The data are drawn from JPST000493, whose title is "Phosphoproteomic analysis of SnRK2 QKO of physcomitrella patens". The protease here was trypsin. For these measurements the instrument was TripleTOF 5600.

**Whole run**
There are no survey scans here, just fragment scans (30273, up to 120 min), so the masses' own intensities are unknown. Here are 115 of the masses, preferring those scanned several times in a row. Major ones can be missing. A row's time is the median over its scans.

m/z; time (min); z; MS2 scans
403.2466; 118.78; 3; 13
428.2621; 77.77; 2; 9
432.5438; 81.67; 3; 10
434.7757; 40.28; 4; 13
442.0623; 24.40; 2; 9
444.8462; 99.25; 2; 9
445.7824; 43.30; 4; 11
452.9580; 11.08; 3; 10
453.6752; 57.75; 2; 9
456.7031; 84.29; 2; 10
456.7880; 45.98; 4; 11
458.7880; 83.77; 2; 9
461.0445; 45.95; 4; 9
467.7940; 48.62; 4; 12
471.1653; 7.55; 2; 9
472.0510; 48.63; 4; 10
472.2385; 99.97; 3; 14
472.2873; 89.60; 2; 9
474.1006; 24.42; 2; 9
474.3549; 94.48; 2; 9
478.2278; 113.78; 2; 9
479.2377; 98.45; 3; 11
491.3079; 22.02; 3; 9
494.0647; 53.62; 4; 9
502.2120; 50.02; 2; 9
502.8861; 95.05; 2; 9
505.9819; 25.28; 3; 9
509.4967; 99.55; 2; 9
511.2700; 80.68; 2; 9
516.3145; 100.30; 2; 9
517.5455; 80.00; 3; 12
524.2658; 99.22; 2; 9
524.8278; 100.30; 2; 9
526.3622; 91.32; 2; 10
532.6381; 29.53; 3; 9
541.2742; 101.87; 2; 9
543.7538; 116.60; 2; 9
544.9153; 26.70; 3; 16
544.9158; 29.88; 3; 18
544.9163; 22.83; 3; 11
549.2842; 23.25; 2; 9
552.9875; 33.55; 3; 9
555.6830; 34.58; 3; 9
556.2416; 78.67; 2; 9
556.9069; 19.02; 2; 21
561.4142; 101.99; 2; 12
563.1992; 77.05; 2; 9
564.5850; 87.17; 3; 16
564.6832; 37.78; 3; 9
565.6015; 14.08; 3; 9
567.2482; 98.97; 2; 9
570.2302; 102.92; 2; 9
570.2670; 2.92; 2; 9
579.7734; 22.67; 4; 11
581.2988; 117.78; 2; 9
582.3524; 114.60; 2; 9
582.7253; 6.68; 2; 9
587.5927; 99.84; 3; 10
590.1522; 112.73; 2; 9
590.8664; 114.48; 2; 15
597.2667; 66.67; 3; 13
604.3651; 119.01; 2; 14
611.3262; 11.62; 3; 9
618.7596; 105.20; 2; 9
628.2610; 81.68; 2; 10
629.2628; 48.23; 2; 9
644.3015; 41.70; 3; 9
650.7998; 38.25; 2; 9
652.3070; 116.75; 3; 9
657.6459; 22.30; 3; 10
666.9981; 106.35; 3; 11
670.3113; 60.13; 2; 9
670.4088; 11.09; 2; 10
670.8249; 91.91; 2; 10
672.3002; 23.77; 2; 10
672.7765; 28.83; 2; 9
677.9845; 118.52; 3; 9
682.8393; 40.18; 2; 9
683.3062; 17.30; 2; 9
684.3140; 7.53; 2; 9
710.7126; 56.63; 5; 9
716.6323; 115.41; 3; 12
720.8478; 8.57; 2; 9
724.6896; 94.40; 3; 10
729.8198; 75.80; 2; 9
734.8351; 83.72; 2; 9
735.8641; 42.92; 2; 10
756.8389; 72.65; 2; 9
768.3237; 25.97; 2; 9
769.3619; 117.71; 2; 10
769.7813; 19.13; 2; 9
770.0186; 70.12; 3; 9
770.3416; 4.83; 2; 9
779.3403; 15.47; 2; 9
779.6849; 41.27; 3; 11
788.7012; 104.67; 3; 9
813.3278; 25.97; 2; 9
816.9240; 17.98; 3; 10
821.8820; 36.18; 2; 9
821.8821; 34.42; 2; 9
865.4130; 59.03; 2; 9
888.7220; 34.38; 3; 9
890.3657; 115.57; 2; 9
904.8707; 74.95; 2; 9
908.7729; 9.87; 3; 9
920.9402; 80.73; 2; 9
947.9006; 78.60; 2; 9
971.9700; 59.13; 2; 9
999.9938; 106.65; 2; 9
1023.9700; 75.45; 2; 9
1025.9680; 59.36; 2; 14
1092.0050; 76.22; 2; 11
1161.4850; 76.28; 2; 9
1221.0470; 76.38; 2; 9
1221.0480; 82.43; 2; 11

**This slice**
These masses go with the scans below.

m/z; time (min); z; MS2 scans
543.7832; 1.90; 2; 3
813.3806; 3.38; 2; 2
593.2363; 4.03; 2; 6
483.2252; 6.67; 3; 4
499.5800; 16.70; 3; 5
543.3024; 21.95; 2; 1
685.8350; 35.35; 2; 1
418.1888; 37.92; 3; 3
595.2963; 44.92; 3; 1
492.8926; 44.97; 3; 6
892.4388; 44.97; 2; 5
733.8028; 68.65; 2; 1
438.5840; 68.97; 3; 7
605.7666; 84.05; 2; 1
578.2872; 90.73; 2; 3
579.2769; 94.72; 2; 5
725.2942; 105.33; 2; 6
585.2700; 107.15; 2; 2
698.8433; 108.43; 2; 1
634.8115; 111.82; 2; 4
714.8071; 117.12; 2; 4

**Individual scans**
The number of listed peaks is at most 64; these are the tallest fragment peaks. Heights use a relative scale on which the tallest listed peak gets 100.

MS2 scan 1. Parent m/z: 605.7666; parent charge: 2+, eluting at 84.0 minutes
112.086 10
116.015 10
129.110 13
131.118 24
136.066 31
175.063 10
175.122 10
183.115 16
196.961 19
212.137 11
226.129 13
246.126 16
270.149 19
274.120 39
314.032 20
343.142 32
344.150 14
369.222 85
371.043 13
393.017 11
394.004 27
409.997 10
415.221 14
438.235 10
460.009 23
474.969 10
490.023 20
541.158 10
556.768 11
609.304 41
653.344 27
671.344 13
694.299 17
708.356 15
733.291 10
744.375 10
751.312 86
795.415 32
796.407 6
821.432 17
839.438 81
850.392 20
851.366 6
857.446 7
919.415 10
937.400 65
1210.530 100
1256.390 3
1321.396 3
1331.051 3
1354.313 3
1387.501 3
Annotated peaks: 1210.53 (precursor) | 751.31 (y7) | 369.22 (y3) | 839.44 (y9-H3PO4) | 937.40 (y9) | 274.12 (b2) | 343.14 (b3-H2O) | 653.34 (y7-H3PO4) | 850.39 (y8) | 270.15 (y5-H3PO4(2+)) | 694.30 (y6) | 246.13 (a2) | 556.77 (precursor-H3PO4(2+)) | 112.09 (imm(R-NH3)) | 175.12 (y1) | 733.29 (y7-H2O) | 919.42 (y9-H2O)
Shortlist:
#1 LC[Carbamidomethyl]SVGGTS[Phospho]PPR [very likely]
#2 LC[Carbamidomethyl]SVGGT[Phospho]SPPR [long shot]
The fragments leave the site open.

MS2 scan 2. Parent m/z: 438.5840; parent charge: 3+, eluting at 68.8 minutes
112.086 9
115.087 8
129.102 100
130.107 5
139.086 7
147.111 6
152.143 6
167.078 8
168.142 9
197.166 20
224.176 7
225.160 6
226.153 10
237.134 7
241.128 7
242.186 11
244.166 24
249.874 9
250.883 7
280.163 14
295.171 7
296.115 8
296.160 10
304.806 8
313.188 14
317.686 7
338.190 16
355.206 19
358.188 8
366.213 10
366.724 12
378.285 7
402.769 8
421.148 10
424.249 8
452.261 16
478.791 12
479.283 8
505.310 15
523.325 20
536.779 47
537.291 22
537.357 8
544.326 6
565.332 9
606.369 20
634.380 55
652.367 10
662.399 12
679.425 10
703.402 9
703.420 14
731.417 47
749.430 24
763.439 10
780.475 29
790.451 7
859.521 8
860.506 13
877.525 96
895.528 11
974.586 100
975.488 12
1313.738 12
Annotated peaks: 974.59 (y9-H3PO4) | 129.10 (y1-H2O) | 877.53 (y8-H3PO4) | 536.78 (y9(2+)) | 780.48 (y7-H3PO4) | 244.17 (y2) | 523.33 (y5-H3PO4) | 355.21 (int(PTR)) | 452.26 (int(PPTR)) | 313.19 (y3-H3PO4) | 975.49 (y8) | 662.40 (int(PPTRPI)) | 242.19 (b2) | 226.15 (y2-H2O) | 296.16 (int(PPT)) | 679.43 (y6-H3PO4) | 112.09 (imm(R-NH3)) | 358.19 (y9(3+)) | 224.18 (b2-H2O) | 147.11 (y1) | 225.16 (b2-NH3) | 544.33 (y10-H3PO4(2+)) | 130.11 (y1-H2O M+1)
Shortlist:
#1 KIPPTRPIS[Phospho]PK [near certain]

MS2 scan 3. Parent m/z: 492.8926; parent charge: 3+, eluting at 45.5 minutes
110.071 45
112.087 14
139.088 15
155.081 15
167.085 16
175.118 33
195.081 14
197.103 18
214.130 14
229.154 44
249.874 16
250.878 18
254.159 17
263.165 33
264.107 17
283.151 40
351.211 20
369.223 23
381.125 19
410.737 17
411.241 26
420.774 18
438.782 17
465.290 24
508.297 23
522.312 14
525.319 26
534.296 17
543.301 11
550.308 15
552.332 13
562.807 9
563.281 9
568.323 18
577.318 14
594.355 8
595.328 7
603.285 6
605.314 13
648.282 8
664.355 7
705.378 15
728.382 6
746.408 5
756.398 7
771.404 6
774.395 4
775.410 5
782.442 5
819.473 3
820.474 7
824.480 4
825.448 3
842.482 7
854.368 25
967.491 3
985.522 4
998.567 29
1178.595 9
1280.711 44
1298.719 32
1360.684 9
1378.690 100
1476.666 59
Annotated peaks: 110.07 (imm(H)) | 283.15 (b3-H3PO4) | 175.12 (y1) | 263.17 (y4(2+)) | 998.57 (y9-H3PO4) | 411.24 (y3-NH3) | 525.32 (y4) | 854.37 (b8-H3PO4) | 508.30 (y4-NH3) | 351.21 (int(PPR)) | 381.13 (b3) | 197.10 (b2-NH3) | 550.31 (b6-H3PO4) | 112.09 (imm(R-NH3)) | 214.13 (b2) | 648.28 (b6)
Shortlist:
#1 GRS[Phospho]PLGHS[Phospho]PPRR [near certain]

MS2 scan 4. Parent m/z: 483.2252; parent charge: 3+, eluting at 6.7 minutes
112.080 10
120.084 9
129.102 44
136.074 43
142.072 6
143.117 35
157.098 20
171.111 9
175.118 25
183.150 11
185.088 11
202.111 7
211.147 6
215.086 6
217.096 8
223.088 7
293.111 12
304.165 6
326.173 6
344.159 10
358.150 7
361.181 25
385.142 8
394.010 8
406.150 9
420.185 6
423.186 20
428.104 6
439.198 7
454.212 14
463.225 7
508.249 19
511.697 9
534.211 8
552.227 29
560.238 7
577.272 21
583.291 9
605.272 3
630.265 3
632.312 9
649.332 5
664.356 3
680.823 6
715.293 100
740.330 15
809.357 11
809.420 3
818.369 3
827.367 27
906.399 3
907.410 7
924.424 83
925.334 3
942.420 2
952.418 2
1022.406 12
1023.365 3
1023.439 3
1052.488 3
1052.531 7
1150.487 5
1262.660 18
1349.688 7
Annotated peaks: 924.42 (y8-H3PO4) | 136.07 (imm(Y)) | 827.37 (y7-H3PO4) | 175.12 (y1) | 361.18 (y3) | 577.27 (y5-H3PO4) | 157.10 (a2) | 508.25 (y4) | 1262.66 (y11-H3PO4) | 740.33 (y6-H3PO4) | 454.21 (y11(3+)) | 1022.41 (y8) | 344.16 (y3-NH3) | 120.08 (imm(F)) | 511.70 (y8(2+)) | 1052.53 (y9-H3PO4) | 304.17 (y2) | 680.82 (y11(2+)) | 1150.49 (y9) | 925.33 (y7)
Shortlist:
#1 SPIKPSYS[Phospho]FGER [near certain]

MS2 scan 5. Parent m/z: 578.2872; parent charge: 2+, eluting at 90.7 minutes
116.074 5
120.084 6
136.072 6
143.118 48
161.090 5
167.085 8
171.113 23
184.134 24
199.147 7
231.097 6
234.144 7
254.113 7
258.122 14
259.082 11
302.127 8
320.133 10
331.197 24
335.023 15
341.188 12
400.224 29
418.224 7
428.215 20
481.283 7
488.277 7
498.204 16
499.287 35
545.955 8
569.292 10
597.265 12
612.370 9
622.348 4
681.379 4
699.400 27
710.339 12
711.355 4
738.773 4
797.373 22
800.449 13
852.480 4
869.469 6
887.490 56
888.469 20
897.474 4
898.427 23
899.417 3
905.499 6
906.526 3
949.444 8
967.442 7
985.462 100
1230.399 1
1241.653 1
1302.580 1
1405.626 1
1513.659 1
Annotated peaks: 985.46 (y9) | 887.49 (y9-H3PO4) | 143.12 (a2) | 499.29 (y5-H3PO4) | 400.22 (y4-H3PO4) | 699.40 (y7-H3PO4) | 331.20 (y3) | 171.11 (b2) | 898.43 (y8) | 797.37 (y7) | 428.22 (b5-H2O) | 498.20 (y4) | 800.45 (y8-H3PO4) | 710.34 (y6) | 341.19 (b4-H2O) | 597.27 (y5) | 612.37 (y6-H3PO4) | 234.14 (y2) | 967.44 (y9-H2O)
Shortlist:
#1 AVSTSLVS[Phospho]PSK [near certain]

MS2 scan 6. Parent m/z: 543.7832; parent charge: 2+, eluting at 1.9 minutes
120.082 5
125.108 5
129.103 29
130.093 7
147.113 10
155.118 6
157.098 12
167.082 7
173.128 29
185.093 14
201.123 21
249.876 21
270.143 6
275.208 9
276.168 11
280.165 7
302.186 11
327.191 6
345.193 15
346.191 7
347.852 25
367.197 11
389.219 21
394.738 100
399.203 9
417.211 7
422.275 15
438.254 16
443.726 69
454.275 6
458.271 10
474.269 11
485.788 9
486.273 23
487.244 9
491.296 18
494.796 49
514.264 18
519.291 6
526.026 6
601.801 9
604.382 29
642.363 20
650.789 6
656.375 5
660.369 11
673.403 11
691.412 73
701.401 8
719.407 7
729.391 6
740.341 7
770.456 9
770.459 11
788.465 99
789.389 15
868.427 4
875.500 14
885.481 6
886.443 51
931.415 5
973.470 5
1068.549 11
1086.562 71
Annotated peaks: 394.74 (y7-H3PO4(2+)) | 788.47 (y7-H3PO4) | 691.41 (y6-H3PO4) | 1086.56 (precursor) | 443.73 (y7(2+)) | 886.44 (y7) | 494.80 (precursor-H3PO4(2+)) | 129.10 (y1-H2O) | 173.13 (a2) | 604.38 (y5-H3PO4) | 201.12 (b2) | 491.30 (y4-H3PO4) | 438.25 (y8-H3PO4(2+)) | 422.28 (y3) | 789.39 (y6) | 185.09 (int(SP)) | 875.50 (y8-H3PO4) | 157.10 (int(SP-CO)) | 367.20 (b4-H2O) | 147.11 (y1) | 487.24 (y8(2+)) | 275.21 (y2) | 280.17 (b3-H2O) | 740.34 (int(PSLS[Phospho]FK)) | 167.08 (int(SP-H2O)) | 120.08 (imm(F)) | 973.47 (y8) | 868.43 (y7-H2O)
Shortlist:
#1 LSPSLS[Phospho]FKK [near certain]

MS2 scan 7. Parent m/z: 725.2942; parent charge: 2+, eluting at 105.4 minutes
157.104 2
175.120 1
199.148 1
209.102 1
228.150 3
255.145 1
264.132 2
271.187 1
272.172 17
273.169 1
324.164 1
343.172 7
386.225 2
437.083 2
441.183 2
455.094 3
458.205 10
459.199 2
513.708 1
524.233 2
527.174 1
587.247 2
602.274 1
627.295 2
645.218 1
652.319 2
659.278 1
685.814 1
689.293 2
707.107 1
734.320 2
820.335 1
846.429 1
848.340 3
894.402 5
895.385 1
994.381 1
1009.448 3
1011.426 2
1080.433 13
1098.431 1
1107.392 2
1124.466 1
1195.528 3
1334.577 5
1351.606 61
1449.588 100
Annotated peaks: 1449.59 (precursor) | 272.17 (y2) | 1080.43 (b9-H3PO4) | 458.21 (b4) | 343.17 (b3) | 894.40 (y7-H3PO4) | 1195.53 (y10-H3PO4) | 228.15 (b2) | 848.34 (b7) | 1009.45 (y8-H3PO4) | 587.25 (b5) | 441.18 (b4-NH3) | 734.32 (b6) | 1011.43 (b8) | 175.12 (y1) | 255.15 (y2-NH3) | 1124.47 (y9-H3PO4) | 994.38 (b8-NH3)
Shortlist:
#1 RADDEFNYS[Phospho]PR [near certain]

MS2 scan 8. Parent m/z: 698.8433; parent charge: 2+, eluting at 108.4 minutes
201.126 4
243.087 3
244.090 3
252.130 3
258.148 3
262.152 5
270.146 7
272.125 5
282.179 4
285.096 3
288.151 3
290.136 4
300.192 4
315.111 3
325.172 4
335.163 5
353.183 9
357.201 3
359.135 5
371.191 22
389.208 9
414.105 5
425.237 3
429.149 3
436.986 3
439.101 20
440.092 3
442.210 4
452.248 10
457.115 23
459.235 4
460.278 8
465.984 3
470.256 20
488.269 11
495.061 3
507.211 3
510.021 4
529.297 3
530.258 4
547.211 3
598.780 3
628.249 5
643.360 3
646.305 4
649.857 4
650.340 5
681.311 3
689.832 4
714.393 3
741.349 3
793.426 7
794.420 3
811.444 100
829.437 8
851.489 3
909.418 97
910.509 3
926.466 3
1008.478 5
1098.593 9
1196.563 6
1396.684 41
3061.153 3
Annotated peaks: 811.44 (y8-H3PO4) | 909.42 (y8) | 1396.68 (precursor) | 371.19 (b4-H2O) | 470.26 (b5-H2O) | 488.27 (b5) | 389.21 (b4) | 1098.59 (y11-H3PO4) | 460.28 (a5) | 270.15 (b3-H2O) | 1196.56 (y11) | 262.15 (y2) | 628.25 (y5) | 272.13 (int(TST-H2O)) | 1008.48 (y9) | 689.83 (precursor-H2O(2+)) | 201.13 (b2) | 290.14 (int(TST)) | 530.26 (y5-H3PO4) | 282.18 (int(PAL)) | 459.24 (y4-H3PO4) | 649.86 (precursor-H3PO4(2+)) | 643.36 (y6-H3PO4) | 429.15 (y3) | 714.39 (y7-H3PO4) | 598.78 (y11(2+)) | 288.15 (b3) | 910.51 (y9-H3PO4)
Shortlist:
#1 VTSTVPALAQS[Phospho]SR [very likely]
#2 VTSTVPALAQSS[Phospho]R [long shot]
The fragments leave the site open.

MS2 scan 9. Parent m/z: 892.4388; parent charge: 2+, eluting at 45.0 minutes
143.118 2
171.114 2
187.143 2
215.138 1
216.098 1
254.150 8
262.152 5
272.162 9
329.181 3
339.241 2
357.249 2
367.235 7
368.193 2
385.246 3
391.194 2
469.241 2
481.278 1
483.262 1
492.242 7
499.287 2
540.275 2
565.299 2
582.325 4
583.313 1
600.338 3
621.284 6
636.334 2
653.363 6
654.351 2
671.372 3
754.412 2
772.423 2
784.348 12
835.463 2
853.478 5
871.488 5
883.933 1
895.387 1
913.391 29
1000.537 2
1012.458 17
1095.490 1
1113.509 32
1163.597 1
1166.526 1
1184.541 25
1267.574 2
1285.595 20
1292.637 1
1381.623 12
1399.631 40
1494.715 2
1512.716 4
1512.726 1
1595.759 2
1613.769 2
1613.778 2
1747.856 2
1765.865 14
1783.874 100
Annotated peaks: 1783.87 (precursor) | 1399.63 (y12) | 1113.51 (y9) | 913.39 (y7) | 1184.54 (y10) | 1285.60 (y11) | 1012.46 (y8) | 784.35 (y6) | 1381.62 (y12-H2O) | 272.16 (b3) | 254.15 (b3-H2O) | 492.24 (y4) | 367.24 (b4-H2O) | 653.36 (b7-H2O) | 621.28 (y5) | 853.48 (b9-H2O) | 871.49 (b9) | 262.15 (y2) | 1512.72 (y13) | 582.33 (b6-H2O) | 385.25 (b4) | 671.37 (b7) | 600.34 (b6) | 329.18 (int(TIN)) | 754.41 (b8-H2O) | 499.29 (b5) | 1613.77 (y14) | 171.11 (b2) | 1494.72 (y13-H2O) | 1595.76 (y14-H2O) | 772.42 (b8) | 391.19 (y3) | 1267.57 (y11-H2O) | 357.25 (a4) | 1000.54 (b10) | 654.35 (b7-NH3) | 143.12 (a2) | 187.14 (int(IT-CO)) | 1166.53 (y10-H2O) | 895.39 (y7-H2O) | 883.93 (precursor-NH3(2+)) | 1292.64 (b12) | 216.10 (int(NT)) | 481.28 (b5-H2O) | 215.14 (int(IT)) | 1095.49 (y9-H2O) | 583.31 (b6-NH3) | 1163.60 (b11)
Shortlist:
#1 GITINTATVEYETESR [near certain]

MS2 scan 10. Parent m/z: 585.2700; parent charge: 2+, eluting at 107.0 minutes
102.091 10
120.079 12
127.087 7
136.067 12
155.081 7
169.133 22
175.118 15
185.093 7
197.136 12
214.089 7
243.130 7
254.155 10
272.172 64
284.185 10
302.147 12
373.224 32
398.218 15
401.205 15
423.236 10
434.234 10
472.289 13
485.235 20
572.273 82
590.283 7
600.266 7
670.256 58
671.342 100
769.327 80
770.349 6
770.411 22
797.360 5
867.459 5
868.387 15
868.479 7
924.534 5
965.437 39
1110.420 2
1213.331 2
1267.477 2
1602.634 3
Annotated peaks: 671.34 (y7-H3PO4) | 572.27 (y6-H3PO4) | 769.33 (y7) | 272.17 (y2) | 670.26 (y6) | 965.44 (y9) | 770.41 (y8-H3PO4) | 485.24 (y5-H3PO4) | 175.12 (y1) | 398.22 (y4-H3PO4) | 868.39 (y8) | 120.08 (imm(F)) | 302.15 (b3) | 434.23 (y9-H3PO4(2+)) | 243.13 (y5-H3PO4(2+)) | 127.09 (int(GP-CO)) | 155.08 (int(GP)) | 867.46 (y9-H3PO4)
Shortlist:
#1 FGPVVSSGS[Phospho]PR [near certain]

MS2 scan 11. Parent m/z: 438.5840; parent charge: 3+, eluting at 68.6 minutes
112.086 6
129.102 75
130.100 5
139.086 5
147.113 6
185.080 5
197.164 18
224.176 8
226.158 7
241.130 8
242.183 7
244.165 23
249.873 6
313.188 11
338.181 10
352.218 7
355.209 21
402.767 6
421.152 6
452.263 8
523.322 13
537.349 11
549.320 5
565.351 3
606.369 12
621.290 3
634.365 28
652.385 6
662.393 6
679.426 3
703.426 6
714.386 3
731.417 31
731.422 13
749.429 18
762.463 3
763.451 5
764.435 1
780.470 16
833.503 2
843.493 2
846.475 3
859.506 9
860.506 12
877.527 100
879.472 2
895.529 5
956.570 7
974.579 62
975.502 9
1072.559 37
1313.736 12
The same precursor as scan 2 and at about the same time. Shared peaks include scan 2's b2, y1, y2 and y8.
Annotated peaks: 877.53 (y8-H3PO4) | 129.10 (y1-H2O) | 974.58 (y9-H3PO4) | 1072.56 (y9) | 244.17 (y2) | 355.21 (int(PTR)) | 780.47 (y7-H3PO4) | 523.32 (y5-H3PO4) | 1313.74 (precursor) | 537.35 (b5) | 313.19 (y3-H3PO4) | 975.50 (y8) | 224.18 (b2-H2O) | 452.26 (int(PPTR)) | 242.18 (b2) | 147.11 (y1) | 112.09 (imm(R-NH3)) | 679.43 (y6-H3PO4) | 621.29 (y5)
Shortlist:
#1 KIPPTRPIS[Phospho]PK [near certain]

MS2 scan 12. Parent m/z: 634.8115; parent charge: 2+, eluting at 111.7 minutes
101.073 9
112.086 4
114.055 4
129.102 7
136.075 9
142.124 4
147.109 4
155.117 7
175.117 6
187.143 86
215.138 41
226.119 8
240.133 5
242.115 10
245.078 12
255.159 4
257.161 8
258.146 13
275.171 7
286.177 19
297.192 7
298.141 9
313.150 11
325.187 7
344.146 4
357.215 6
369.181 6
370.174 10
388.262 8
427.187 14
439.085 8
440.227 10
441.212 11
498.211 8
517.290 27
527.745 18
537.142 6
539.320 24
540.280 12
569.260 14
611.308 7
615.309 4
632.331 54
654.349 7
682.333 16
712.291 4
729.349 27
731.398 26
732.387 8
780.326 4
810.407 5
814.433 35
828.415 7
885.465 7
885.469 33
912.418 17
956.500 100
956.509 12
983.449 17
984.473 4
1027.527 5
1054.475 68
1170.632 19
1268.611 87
Annotated peaks: 1268.61 (precursor) | 187.14 (a2) | 1054.48 (y9) | 632.33 (y5) | 215.14 (b2) | 814.43 (y7-H3PO4) | 885.47 (y8-H3PO4) | 517.29 (y4) | 731.40 (y6) | 539.32 (b6-H3PO4) | 286.18 (b3) | 527.75 (y9(2+)) | 983.45 (y8) | 912.42 (y7) | 258.15 (y2-NH3) | 956.51 (y9-H3PO4) | 245.08 (int(DE)) | 257.16 (y2-H2O) | 388.26 (y3) | 129.10 (y1-H2O) | 654.35 (b7-H3PO4) | 275.17 (y2) | 357.22 (b4) | 344.15 (int(VDE)) | 615.31 (y5-NH3)
Shortlist:
#1 TIAAT[Phospho]VDEIQK [near certain]

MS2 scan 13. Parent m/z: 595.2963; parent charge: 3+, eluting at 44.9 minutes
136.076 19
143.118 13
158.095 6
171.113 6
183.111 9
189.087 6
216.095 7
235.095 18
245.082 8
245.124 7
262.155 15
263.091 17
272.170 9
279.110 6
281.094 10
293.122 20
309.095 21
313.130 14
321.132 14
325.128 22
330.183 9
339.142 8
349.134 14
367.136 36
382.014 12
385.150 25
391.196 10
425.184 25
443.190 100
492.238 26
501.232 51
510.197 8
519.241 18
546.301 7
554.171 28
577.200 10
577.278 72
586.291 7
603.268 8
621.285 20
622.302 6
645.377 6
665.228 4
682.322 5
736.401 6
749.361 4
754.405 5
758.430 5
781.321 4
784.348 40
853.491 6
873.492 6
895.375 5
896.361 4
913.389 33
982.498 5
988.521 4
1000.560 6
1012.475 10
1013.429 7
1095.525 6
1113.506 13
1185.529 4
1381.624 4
The same neutral mass as scan 9, in a different charge state and at about the same time. Recurring here: scan 9's y2, y3, y4, y5, y6, y7, y8 and y9.
Annotated peaks: 784.35 (y6) | 913.39 (y7) | 492.24 (y4) | 621.29 (y5) | 136.08 (imm(Y)) | 262.16 (y2) | 1113.51 (y9) | 143.12 (a2) | 391.20 (y3) | 1012.48 (y8) | 603.27 (y5-H2O) | 245.12 (y2-NH3) | 171.11 (b2) | 853.49 (b9-H2O) | 158.10 (y1-NH3) | 895.38 (y7-H2O) | 754.41 (b8-H2O) | 1381.62 (y12-H2O) | 896.36 (y7-NH3)
Shortlist:
#1 GITINTATVEYETESR [near certain]

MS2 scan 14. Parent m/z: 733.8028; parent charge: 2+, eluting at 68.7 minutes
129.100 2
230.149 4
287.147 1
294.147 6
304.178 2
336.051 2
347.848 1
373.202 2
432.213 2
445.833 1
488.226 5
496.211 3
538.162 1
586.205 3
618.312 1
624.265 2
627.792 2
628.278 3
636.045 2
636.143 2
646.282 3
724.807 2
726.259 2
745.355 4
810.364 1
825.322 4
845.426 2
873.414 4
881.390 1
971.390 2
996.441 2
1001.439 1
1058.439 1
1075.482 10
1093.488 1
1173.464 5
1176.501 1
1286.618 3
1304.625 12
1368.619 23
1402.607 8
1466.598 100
Annotated peaks: 1466.60 (precursor) | 1075.48 (b10-H3PO4) | 294.15 (y2) | 1173.46 (b10) | 488.23 (b4-H3PO4) | 873.41 (b8-H3PO4) | 745.36 (b7-H3PO4) | 230.15 (y2-CH4SO) | 825.32 (b7-H2O) | 496.21 (y4) | 586.21 (b4) | 646.28 (b6-H3PO4) | 726.26 (b6-H2O) | 432.21 (y4-CH4SO) | 971.39 (b8) | 373.20 (b3-H3PO4) | 624.27 (y5) | 724.81 (precursor-H2O(2+)) | 996.44 (y9) | 304.18 (b2) | 810.36 (y7) | 1058.44 (b9) | 287.15 (b2-NH3) | 881.39 (y8)
Shortlist:
#1 RFS[Phospho]DASVQSDM[Oxidation]K [near certain]

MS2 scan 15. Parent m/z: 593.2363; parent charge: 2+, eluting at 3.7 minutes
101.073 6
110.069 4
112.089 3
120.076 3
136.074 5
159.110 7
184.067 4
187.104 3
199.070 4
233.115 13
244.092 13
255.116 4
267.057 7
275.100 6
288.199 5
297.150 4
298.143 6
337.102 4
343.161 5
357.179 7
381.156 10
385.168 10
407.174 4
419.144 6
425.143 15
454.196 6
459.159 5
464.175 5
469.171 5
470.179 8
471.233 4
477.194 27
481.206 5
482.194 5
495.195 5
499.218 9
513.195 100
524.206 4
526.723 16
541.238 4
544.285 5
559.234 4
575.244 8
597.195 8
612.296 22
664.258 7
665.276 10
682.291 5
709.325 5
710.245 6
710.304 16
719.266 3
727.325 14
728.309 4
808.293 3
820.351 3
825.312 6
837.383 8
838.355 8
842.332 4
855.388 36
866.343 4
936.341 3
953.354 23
Annotated peaks: 855.39 (b8-H3PO4) | 953.35 (b8) | 612.30 (b6-H3PO4) | 727.33 (b7-H3PO4) | 233.12 (y2) | 385.17 (b4-H3PO4) | 499.22 (b5-H3PO4) | 597.20 (b5) | 357.18 (int(ENL)) | 825.31 (b7) | 101.07 (imm(Q)) | 343.16 (y3-H2O) | 936.34 (b8-NH3)
Shortlist:
#1 S[Phospho]VSENLDQVD [toss-up]
#2 SVS[Phospho]ENLDQVD [toss-up]
The fragments leave the site open.

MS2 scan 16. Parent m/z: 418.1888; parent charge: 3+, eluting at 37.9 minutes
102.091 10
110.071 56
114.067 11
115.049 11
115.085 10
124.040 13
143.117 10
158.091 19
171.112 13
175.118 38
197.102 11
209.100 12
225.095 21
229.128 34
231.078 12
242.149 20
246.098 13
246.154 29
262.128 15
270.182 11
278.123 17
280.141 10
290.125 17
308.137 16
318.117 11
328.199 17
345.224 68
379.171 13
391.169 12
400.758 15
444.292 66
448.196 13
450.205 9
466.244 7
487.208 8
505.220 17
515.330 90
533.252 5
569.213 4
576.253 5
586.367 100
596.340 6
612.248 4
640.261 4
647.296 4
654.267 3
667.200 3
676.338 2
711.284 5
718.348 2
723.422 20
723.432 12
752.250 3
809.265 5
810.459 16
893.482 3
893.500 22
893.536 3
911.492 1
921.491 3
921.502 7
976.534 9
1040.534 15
Annotated peaks: 586.37 (y6) | 515.33 (y5) | 345.22 (y3) | 444.29 (y4) | 110.07 (imm(H)) | 175.12 (y1) | 229.13 (y2-NH3) | 246.15 (y2) | 893.50 (y9-H3PO4) | 242.15 (int(AAV)) | 723.42 (y7) | 158.09 (y1-NH3) | 328.20 (y3-NH3) | 810.46 (y8) | 1040.53 (y10-H3PO4) | 171.11 (int(AV)) | 270.18 (int(AVV)) | 115.05 (b2) | 280.14 (int(HAA)) | 143.12 (int(AV-CO)) | 711.28 (b8-H3PO4) | 809.27 (b8) | 569.21 (b6-H3PO4) | 667.20 (b6)
Shortlist:
#1 GGM[Oxidation]T[Phospho]SHAAVVAR [likely]
#2 GGM[Oxidation]TS[Phospho]HAAVVAR [long shot]
The fragments leave the site open.

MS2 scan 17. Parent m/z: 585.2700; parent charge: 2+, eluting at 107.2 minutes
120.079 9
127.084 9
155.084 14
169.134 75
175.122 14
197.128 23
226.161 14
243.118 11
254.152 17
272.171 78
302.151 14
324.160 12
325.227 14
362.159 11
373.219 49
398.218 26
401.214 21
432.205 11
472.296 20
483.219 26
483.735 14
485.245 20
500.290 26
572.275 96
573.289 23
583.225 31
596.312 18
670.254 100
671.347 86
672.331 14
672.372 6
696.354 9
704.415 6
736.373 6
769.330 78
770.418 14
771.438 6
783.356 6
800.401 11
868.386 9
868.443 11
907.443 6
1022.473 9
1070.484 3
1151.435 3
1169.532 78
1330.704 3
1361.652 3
Same precursor as scan 10 and at about the same time. Shared peaks include that scan's b3, y2, y6, y7 and y8.
Annotated peaks: 670.25 (y6) | 572.28 (y6-H3PO4) | 671.35 (y7-H3PO4) | 769.33 (y7) | 1169.53 (precursor) | 272.17 (y2) | 169.13 (int(PV-CO)) | 583.23 (y5) | 500.29 (b5) | 398.22 (y4-H3PO4) | 483.22 (y9(2+)) | 197.13 (int(PV)) | 401.21 (b4) | 485.25 (y5-H3PO4) | 254.15 (int(GPV)) | 770.42 (y8-H3PO4) | 302.15 (b3) | 800.40 (b9-H3PO4) | 868.39 (y8) | 1022.47 (y10) | 120.08 (imm(F))
Shortlist:
#1 FGPVVSSGS[Phospho]PR [near certain]

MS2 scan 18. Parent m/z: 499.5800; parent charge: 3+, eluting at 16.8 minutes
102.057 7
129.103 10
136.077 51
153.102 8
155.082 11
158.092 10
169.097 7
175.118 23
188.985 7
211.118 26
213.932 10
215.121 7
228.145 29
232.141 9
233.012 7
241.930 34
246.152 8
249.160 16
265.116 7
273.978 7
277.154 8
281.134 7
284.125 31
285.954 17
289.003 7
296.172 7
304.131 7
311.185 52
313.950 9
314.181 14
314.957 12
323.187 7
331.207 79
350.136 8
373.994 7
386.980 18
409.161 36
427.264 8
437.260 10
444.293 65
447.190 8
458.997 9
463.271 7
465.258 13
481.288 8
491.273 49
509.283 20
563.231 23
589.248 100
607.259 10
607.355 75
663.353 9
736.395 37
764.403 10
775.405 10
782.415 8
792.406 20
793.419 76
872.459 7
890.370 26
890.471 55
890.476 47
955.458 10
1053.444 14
Annotated peaks: 589.25 (b5-H2O) | 331.21 (y3) | 793.42 (y7) | 607.36 (y5) | 444.29 (y4) | 890.47 (y8) | 311.19 (b3-H3PO4) | 136.08 (imm(Y)) | 736.40 (y6) | 409.16 (b3) | 284.13 (int(PGE)) | 228.15 (b2) | 890.37 (b8) | 211.12 (b2-NH3) | 175.12 (y1) | 792.41 (b8-H3PO4) | 509.28 (b5-H3PO4) | 249.16 (int(YL-CO)) | 1053.44 (b9) | 314.18 (y3-NH3) | 155.08 (int(PG)) | 158.09 (y1-NH3) | 775.41 (y7-H2O) | 955.46 (b9-H3PO4) | 607.26 (b5) | 663.35 (b7-H3PO4) | 277.15 (int(YL)) | 427.26 (y4-NH3) | 350.14 (int(GEY)) | 304.13 (b5(2+)) | 872.46 (y8-H2O)
Shortlist:
#1 ART[Phospho]PTPGEYLGVR [near certain]

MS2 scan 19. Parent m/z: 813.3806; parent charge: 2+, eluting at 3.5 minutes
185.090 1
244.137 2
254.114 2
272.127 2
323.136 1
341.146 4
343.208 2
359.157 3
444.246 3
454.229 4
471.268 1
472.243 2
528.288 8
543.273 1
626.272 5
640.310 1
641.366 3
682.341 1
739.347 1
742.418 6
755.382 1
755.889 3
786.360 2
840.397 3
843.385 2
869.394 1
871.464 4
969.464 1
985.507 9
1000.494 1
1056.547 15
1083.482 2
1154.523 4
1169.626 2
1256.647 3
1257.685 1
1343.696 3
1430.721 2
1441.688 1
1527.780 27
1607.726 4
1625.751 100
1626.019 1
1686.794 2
Annotated peaks: 1625.75 (precursor) | 1056.55 (y10-H3PO4) | 985.51 (y9-H3PO4) | 528.29 (y5-H3PO4) | 742.42 (y7-H3PO4) | 626.27 (y5) | 454.23 (b5-H2O) | 871.46 (y8-H3PO4) | 341.15 (b4-H2O) | 1154.52 (y10) | 840.40 (y7) | 1343.70 (y13-H3PO4) | 444.25 (a5) | 1256.65 (y12-H3PO4) | 641.37 (y6-H3PO4) | 359.16 (b4) | 343.21 (y3-H3PO4) | 472.24 (b5) | 1169.63 (y11-H3PO4) | 1430.72 (y14-H3PO4) | 1083.48 (y9) | 254.11 (b3-H2O) | 244.14 (y2-H3PO4) | 786.36 (b8) | 272.13 (b3) | 1000.49 (b10) | 185.09 (b2) | 739.35 (y6) | 543.27 (b6) | 471.27 (y4-H3PO4) | 869.39 (b9-H2O) | 1441.69 (y13)
Shortlist:
#1 PSSSIANETIGQVS[Phospho]R [near certain]

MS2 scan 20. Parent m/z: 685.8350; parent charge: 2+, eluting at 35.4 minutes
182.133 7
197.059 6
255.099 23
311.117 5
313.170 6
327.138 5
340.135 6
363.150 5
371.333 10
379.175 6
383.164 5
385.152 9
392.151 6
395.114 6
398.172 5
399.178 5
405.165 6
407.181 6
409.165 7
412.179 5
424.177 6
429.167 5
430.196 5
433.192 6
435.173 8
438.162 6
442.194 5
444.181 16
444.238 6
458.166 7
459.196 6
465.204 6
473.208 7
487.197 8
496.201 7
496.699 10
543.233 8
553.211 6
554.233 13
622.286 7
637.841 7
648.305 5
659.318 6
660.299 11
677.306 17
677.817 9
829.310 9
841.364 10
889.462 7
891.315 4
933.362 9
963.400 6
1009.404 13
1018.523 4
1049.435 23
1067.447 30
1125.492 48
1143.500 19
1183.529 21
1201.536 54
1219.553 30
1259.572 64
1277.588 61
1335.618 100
Annotated peaks: none made
Shortlist: unassigned

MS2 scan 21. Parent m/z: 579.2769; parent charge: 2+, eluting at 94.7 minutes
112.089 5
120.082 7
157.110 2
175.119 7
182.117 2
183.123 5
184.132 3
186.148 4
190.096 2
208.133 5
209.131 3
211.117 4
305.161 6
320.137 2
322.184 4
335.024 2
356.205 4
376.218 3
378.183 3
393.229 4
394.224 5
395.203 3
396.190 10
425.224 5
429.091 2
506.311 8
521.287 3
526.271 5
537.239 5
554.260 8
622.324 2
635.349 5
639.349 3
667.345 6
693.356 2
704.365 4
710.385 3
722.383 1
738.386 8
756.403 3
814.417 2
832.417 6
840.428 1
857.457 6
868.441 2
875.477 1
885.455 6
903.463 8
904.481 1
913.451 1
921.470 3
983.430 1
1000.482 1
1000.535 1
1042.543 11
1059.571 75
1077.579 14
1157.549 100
Annotated peaks: 1157.55 (precursor) | 738.39 (b7-H3PO4) | 506.31 (y4) | 554.26 (b5-H3PO4) | 903.46 (y8-H3PO4) | 120.08 (imm(F)) | 175.12 (y1) | 667.35 (b6-H3PO4) | 885.46 (b8-H3PO4) | 832.42 (y7-H3PO4) | 305.16 (y2-NH3) | 425.22 (b4-H3PO4) | 635.35 (y5) | 393.23 (y3) | 322.18 (y2) | 211.12 (b2-NH3) | 356.21 (b3) | 704.37 (y6-H3PO4) | 157.11 (y1-H2O) | 983.43 (b8)
Shortlist:
#1 RAQS[Phospho]EIAFR [near certain]

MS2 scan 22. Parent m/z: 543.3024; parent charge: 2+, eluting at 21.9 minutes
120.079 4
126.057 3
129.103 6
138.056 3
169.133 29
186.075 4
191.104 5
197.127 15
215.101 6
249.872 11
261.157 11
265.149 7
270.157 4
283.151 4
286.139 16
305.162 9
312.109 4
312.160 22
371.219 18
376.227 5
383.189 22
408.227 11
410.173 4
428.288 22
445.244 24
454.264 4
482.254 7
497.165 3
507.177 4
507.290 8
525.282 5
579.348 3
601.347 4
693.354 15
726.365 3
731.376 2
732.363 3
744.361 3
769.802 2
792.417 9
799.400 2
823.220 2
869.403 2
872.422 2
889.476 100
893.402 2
Annotated peaks: 889.48 (y8) | 169.13 (a2) | 445.24 (y8(2+)) | 383.19 (int(PVDA)) | 286.14 (int(VDA)) | 693.35 (y6) | 197.13 (b2) | 261.16 (y2) | 408.23 (y3) | 792.42 (y7) | 507.29 (y4) | 129.10 (y1-H2O) | 215.10 (int(VD)) | 120.08 (imm(F))
Shortlist:
#1 PVPVDAVFNK [near certain]

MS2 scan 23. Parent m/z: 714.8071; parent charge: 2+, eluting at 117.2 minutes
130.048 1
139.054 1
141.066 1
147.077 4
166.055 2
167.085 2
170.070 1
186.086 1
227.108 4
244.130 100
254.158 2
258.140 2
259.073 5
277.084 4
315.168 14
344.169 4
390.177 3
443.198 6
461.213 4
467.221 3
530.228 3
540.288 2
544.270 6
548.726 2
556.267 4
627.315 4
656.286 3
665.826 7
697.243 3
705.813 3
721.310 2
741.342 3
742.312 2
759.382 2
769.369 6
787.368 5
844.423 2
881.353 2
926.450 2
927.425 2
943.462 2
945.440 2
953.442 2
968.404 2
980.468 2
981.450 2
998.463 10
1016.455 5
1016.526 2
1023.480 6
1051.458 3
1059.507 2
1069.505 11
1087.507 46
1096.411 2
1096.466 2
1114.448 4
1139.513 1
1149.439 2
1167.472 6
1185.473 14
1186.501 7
Annotated peaks: 244.13 (y2) | 1087.51 (b12-H3PO4) | 315.17 (y3) | 1185.47 (b12) | 665.83 (precursor-H3PO4(2+)) | 1167.47 (b12-H2O) | 443.20 (b4-H2O) | 544.27 (y6) | 259.07 (b2-H2O) | 787.37 (b8-H3PO4) | 1016.46 (b11-H3PO4) | 147.08 (y1) | 277.08 (b2) | 461.21 (b4) | 1114.45 (b11) | 530.23 (b5-H2O) | 390.18 (b3) | 705.81 (precursor-H2O(2+)) | 945.44 (b10-H3PO4) | 968.40 (y10) | 130.05 (y1-NH3)
Shortlist:
#1 EM[Oxidation]LASGS[Phospho]IGTAAPQ [toss-up]
#2 EM[Oxidation]LAS[Phospho]GSIGTAAPQ [toss-up]
The fragments leave the site open.

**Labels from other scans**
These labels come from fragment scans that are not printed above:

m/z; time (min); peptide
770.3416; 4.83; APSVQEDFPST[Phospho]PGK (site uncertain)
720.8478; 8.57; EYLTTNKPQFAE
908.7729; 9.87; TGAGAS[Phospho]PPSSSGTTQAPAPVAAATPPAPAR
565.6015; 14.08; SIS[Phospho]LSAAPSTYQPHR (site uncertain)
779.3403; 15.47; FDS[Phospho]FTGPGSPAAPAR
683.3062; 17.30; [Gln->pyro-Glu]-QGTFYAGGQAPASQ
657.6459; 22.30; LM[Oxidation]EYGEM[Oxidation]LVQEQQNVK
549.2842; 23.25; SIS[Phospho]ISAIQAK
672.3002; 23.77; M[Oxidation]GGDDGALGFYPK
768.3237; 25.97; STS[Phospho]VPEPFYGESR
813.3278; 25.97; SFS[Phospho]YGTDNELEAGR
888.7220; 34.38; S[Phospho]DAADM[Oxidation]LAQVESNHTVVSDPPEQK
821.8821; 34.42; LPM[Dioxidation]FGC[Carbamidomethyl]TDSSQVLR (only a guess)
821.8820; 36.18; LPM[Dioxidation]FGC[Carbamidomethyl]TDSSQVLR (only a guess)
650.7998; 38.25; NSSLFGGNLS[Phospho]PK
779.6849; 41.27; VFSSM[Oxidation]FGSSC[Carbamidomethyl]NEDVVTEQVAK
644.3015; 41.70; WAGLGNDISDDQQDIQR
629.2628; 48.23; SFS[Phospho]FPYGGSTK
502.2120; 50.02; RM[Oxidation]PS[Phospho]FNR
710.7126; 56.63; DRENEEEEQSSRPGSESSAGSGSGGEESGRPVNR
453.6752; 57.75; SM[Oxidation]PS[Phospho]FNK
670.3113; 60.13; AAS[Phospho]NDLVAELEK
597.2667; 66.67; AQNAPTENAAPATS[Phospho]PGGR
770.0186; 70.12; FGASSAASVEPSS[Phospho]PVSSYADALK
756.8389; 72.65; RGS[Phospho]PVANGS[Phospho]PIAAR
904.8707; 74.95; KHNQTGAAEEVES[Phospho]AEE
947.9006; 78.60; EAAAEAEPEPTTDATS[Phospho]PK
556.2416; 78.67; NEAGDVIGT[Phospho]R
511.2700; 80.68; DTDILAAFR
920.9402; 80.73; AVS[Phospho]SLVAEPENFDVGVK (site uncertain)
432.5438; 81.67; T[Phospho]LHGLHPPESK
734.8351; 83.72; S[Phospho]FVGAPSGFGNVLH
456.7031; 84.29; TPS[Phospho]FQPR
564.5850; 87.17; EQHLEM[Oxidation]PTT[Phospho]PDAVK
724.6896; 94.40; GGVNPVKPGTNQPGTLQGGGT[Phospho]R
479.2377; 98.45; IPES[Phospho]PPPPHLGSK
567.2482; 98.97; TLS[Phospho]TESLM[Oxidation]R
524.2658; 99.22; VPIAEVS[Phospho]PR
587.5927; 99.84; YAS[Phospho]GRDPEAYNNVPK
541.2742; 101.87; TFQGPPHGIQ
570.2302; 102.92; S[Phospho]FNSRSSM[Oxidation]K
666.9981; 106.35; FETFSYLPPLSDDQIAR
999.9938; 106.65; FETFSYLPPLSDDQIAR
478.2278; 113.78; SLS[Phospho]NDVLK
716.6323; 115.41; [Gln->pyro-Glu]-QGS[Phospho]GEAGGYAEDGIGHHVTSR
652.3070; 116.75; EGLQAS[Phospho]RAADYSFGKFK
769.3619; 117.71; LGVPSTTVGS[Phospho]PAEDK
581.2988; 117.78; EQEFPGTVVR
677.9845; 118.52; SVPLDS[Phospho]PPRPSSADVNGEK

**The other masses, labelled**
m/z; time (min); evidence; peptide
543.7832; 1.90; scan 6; LSPSLS[Phospho]FKK
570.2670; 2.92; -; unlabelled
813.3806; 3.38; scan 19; PSSSIANETIGQVS[Phospho]R
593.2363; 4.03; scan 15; S[Phospho]VSENLDQVD (site uncertain)
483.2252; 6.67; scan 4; SPIKPSYS[Phospho]FGER
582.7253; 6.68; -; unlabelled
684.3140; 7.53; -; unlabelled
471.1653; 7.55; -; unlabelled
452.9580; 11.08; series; probably an ethoxylated polymer, in a series 44.026 Da apart in neutral mass
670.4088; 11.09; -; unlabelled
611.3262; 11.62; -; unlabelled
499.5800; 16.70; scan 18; ART[Phospho]PTPGEYLGVR
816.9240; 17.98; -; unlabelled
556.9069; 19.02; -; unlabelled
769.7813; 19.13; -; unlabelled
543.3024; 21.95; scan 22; PVPVDAVFNK
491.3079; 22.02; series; probably an ethoxylated polymer, in a series 44.026 Da apart in neutral mass
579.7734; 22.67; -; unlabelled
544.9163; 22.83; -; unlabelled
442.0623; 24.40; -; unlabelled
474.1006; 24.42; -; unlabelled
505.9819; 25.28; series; probably an ethoxylated polymer, in a series 44.026 Da apart in neutral mass
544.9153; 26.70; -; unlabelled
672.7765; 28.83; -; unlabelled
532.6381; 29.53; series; probably an ethoxylated polymer, in a series 44.026 Da apart in neutral mass
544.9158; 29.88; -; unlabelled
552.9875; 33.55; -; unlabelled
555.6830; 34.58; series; probably an ethoxylated polymer, in a series 44.026 Da apart in neutral mass
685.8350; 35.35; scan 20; unlabelled
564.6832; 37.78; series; probably an ethoxylated polymer, in a series 44.026 Da apart in neutral mass
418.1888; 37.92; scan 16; GGM[Oxidation]T[Phospho]SHAAVVAR (site uncertain)
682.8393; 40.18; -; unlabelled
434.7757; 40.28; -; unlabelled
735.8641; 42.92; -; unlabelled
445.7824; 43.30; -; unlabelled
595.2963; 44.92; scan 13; GITINTATVEYETESR
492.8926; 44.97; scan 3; GRS[Phospho]PLGHS[Phospho]PPRR
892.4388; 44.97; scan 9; GITINTATVEYETESR
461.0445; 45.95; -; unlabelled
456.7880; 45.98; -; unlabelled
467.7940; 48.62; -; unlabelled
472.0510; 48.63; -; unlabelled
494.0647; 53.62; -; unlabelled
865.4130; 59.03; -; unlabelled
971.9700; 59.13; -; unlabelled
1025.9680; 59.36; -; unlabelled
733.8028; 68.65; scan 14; RFS[Phospho]DASVQSDM[Oxidation]K
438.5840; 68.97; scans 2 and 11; KIPPTRPIS[Phospho]PK
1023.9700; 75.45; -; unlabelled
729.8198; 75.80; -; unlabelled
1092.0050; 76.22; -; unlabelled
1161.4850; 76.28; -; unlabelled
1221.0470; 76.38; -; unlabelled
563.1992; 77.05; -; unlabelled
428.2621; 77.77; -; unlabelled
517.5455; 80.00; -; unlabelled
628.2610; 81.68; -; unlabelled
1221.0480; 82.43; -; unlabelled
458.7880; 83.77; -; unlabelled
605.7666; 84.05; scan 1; LC[Carbamidomethyl]SVGGTS[Phospho]PPR (site uncertain)
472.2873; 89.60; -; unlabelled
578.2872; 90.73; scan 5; AVSTSLVS[Phospho]PSK
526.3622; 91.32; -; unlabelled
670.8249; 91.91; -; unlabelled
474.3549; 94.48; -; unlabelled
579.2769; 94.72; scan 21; RAQS[Phospho]EIAFR
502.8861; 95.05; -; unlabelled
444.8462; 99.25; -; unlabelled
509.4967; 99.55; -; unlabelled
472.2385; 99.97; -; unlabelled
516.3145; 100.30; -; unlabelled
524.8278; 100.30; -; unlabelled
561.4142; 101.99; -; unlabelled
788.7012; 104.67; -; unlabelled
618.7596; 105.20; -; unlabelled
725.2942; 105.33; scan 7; RADDEFNYS[Phospho]PR
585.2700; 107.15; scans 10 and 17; FGPVVSSGS[Phospho]PR
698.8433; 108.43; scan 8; VTSTVPALAQS[Phospho]SR (site uncertain)
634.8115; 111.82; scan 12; TIAAT[Phospho]VDEIQK
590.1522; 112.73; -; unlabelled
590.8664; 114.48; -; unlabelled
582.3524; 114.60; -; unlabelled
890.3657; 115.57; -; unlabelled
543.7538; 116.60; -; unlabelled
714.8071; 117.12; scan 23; EM[Oxidation]LASGS[Phospho]IGTAAPQ (site uncertain)
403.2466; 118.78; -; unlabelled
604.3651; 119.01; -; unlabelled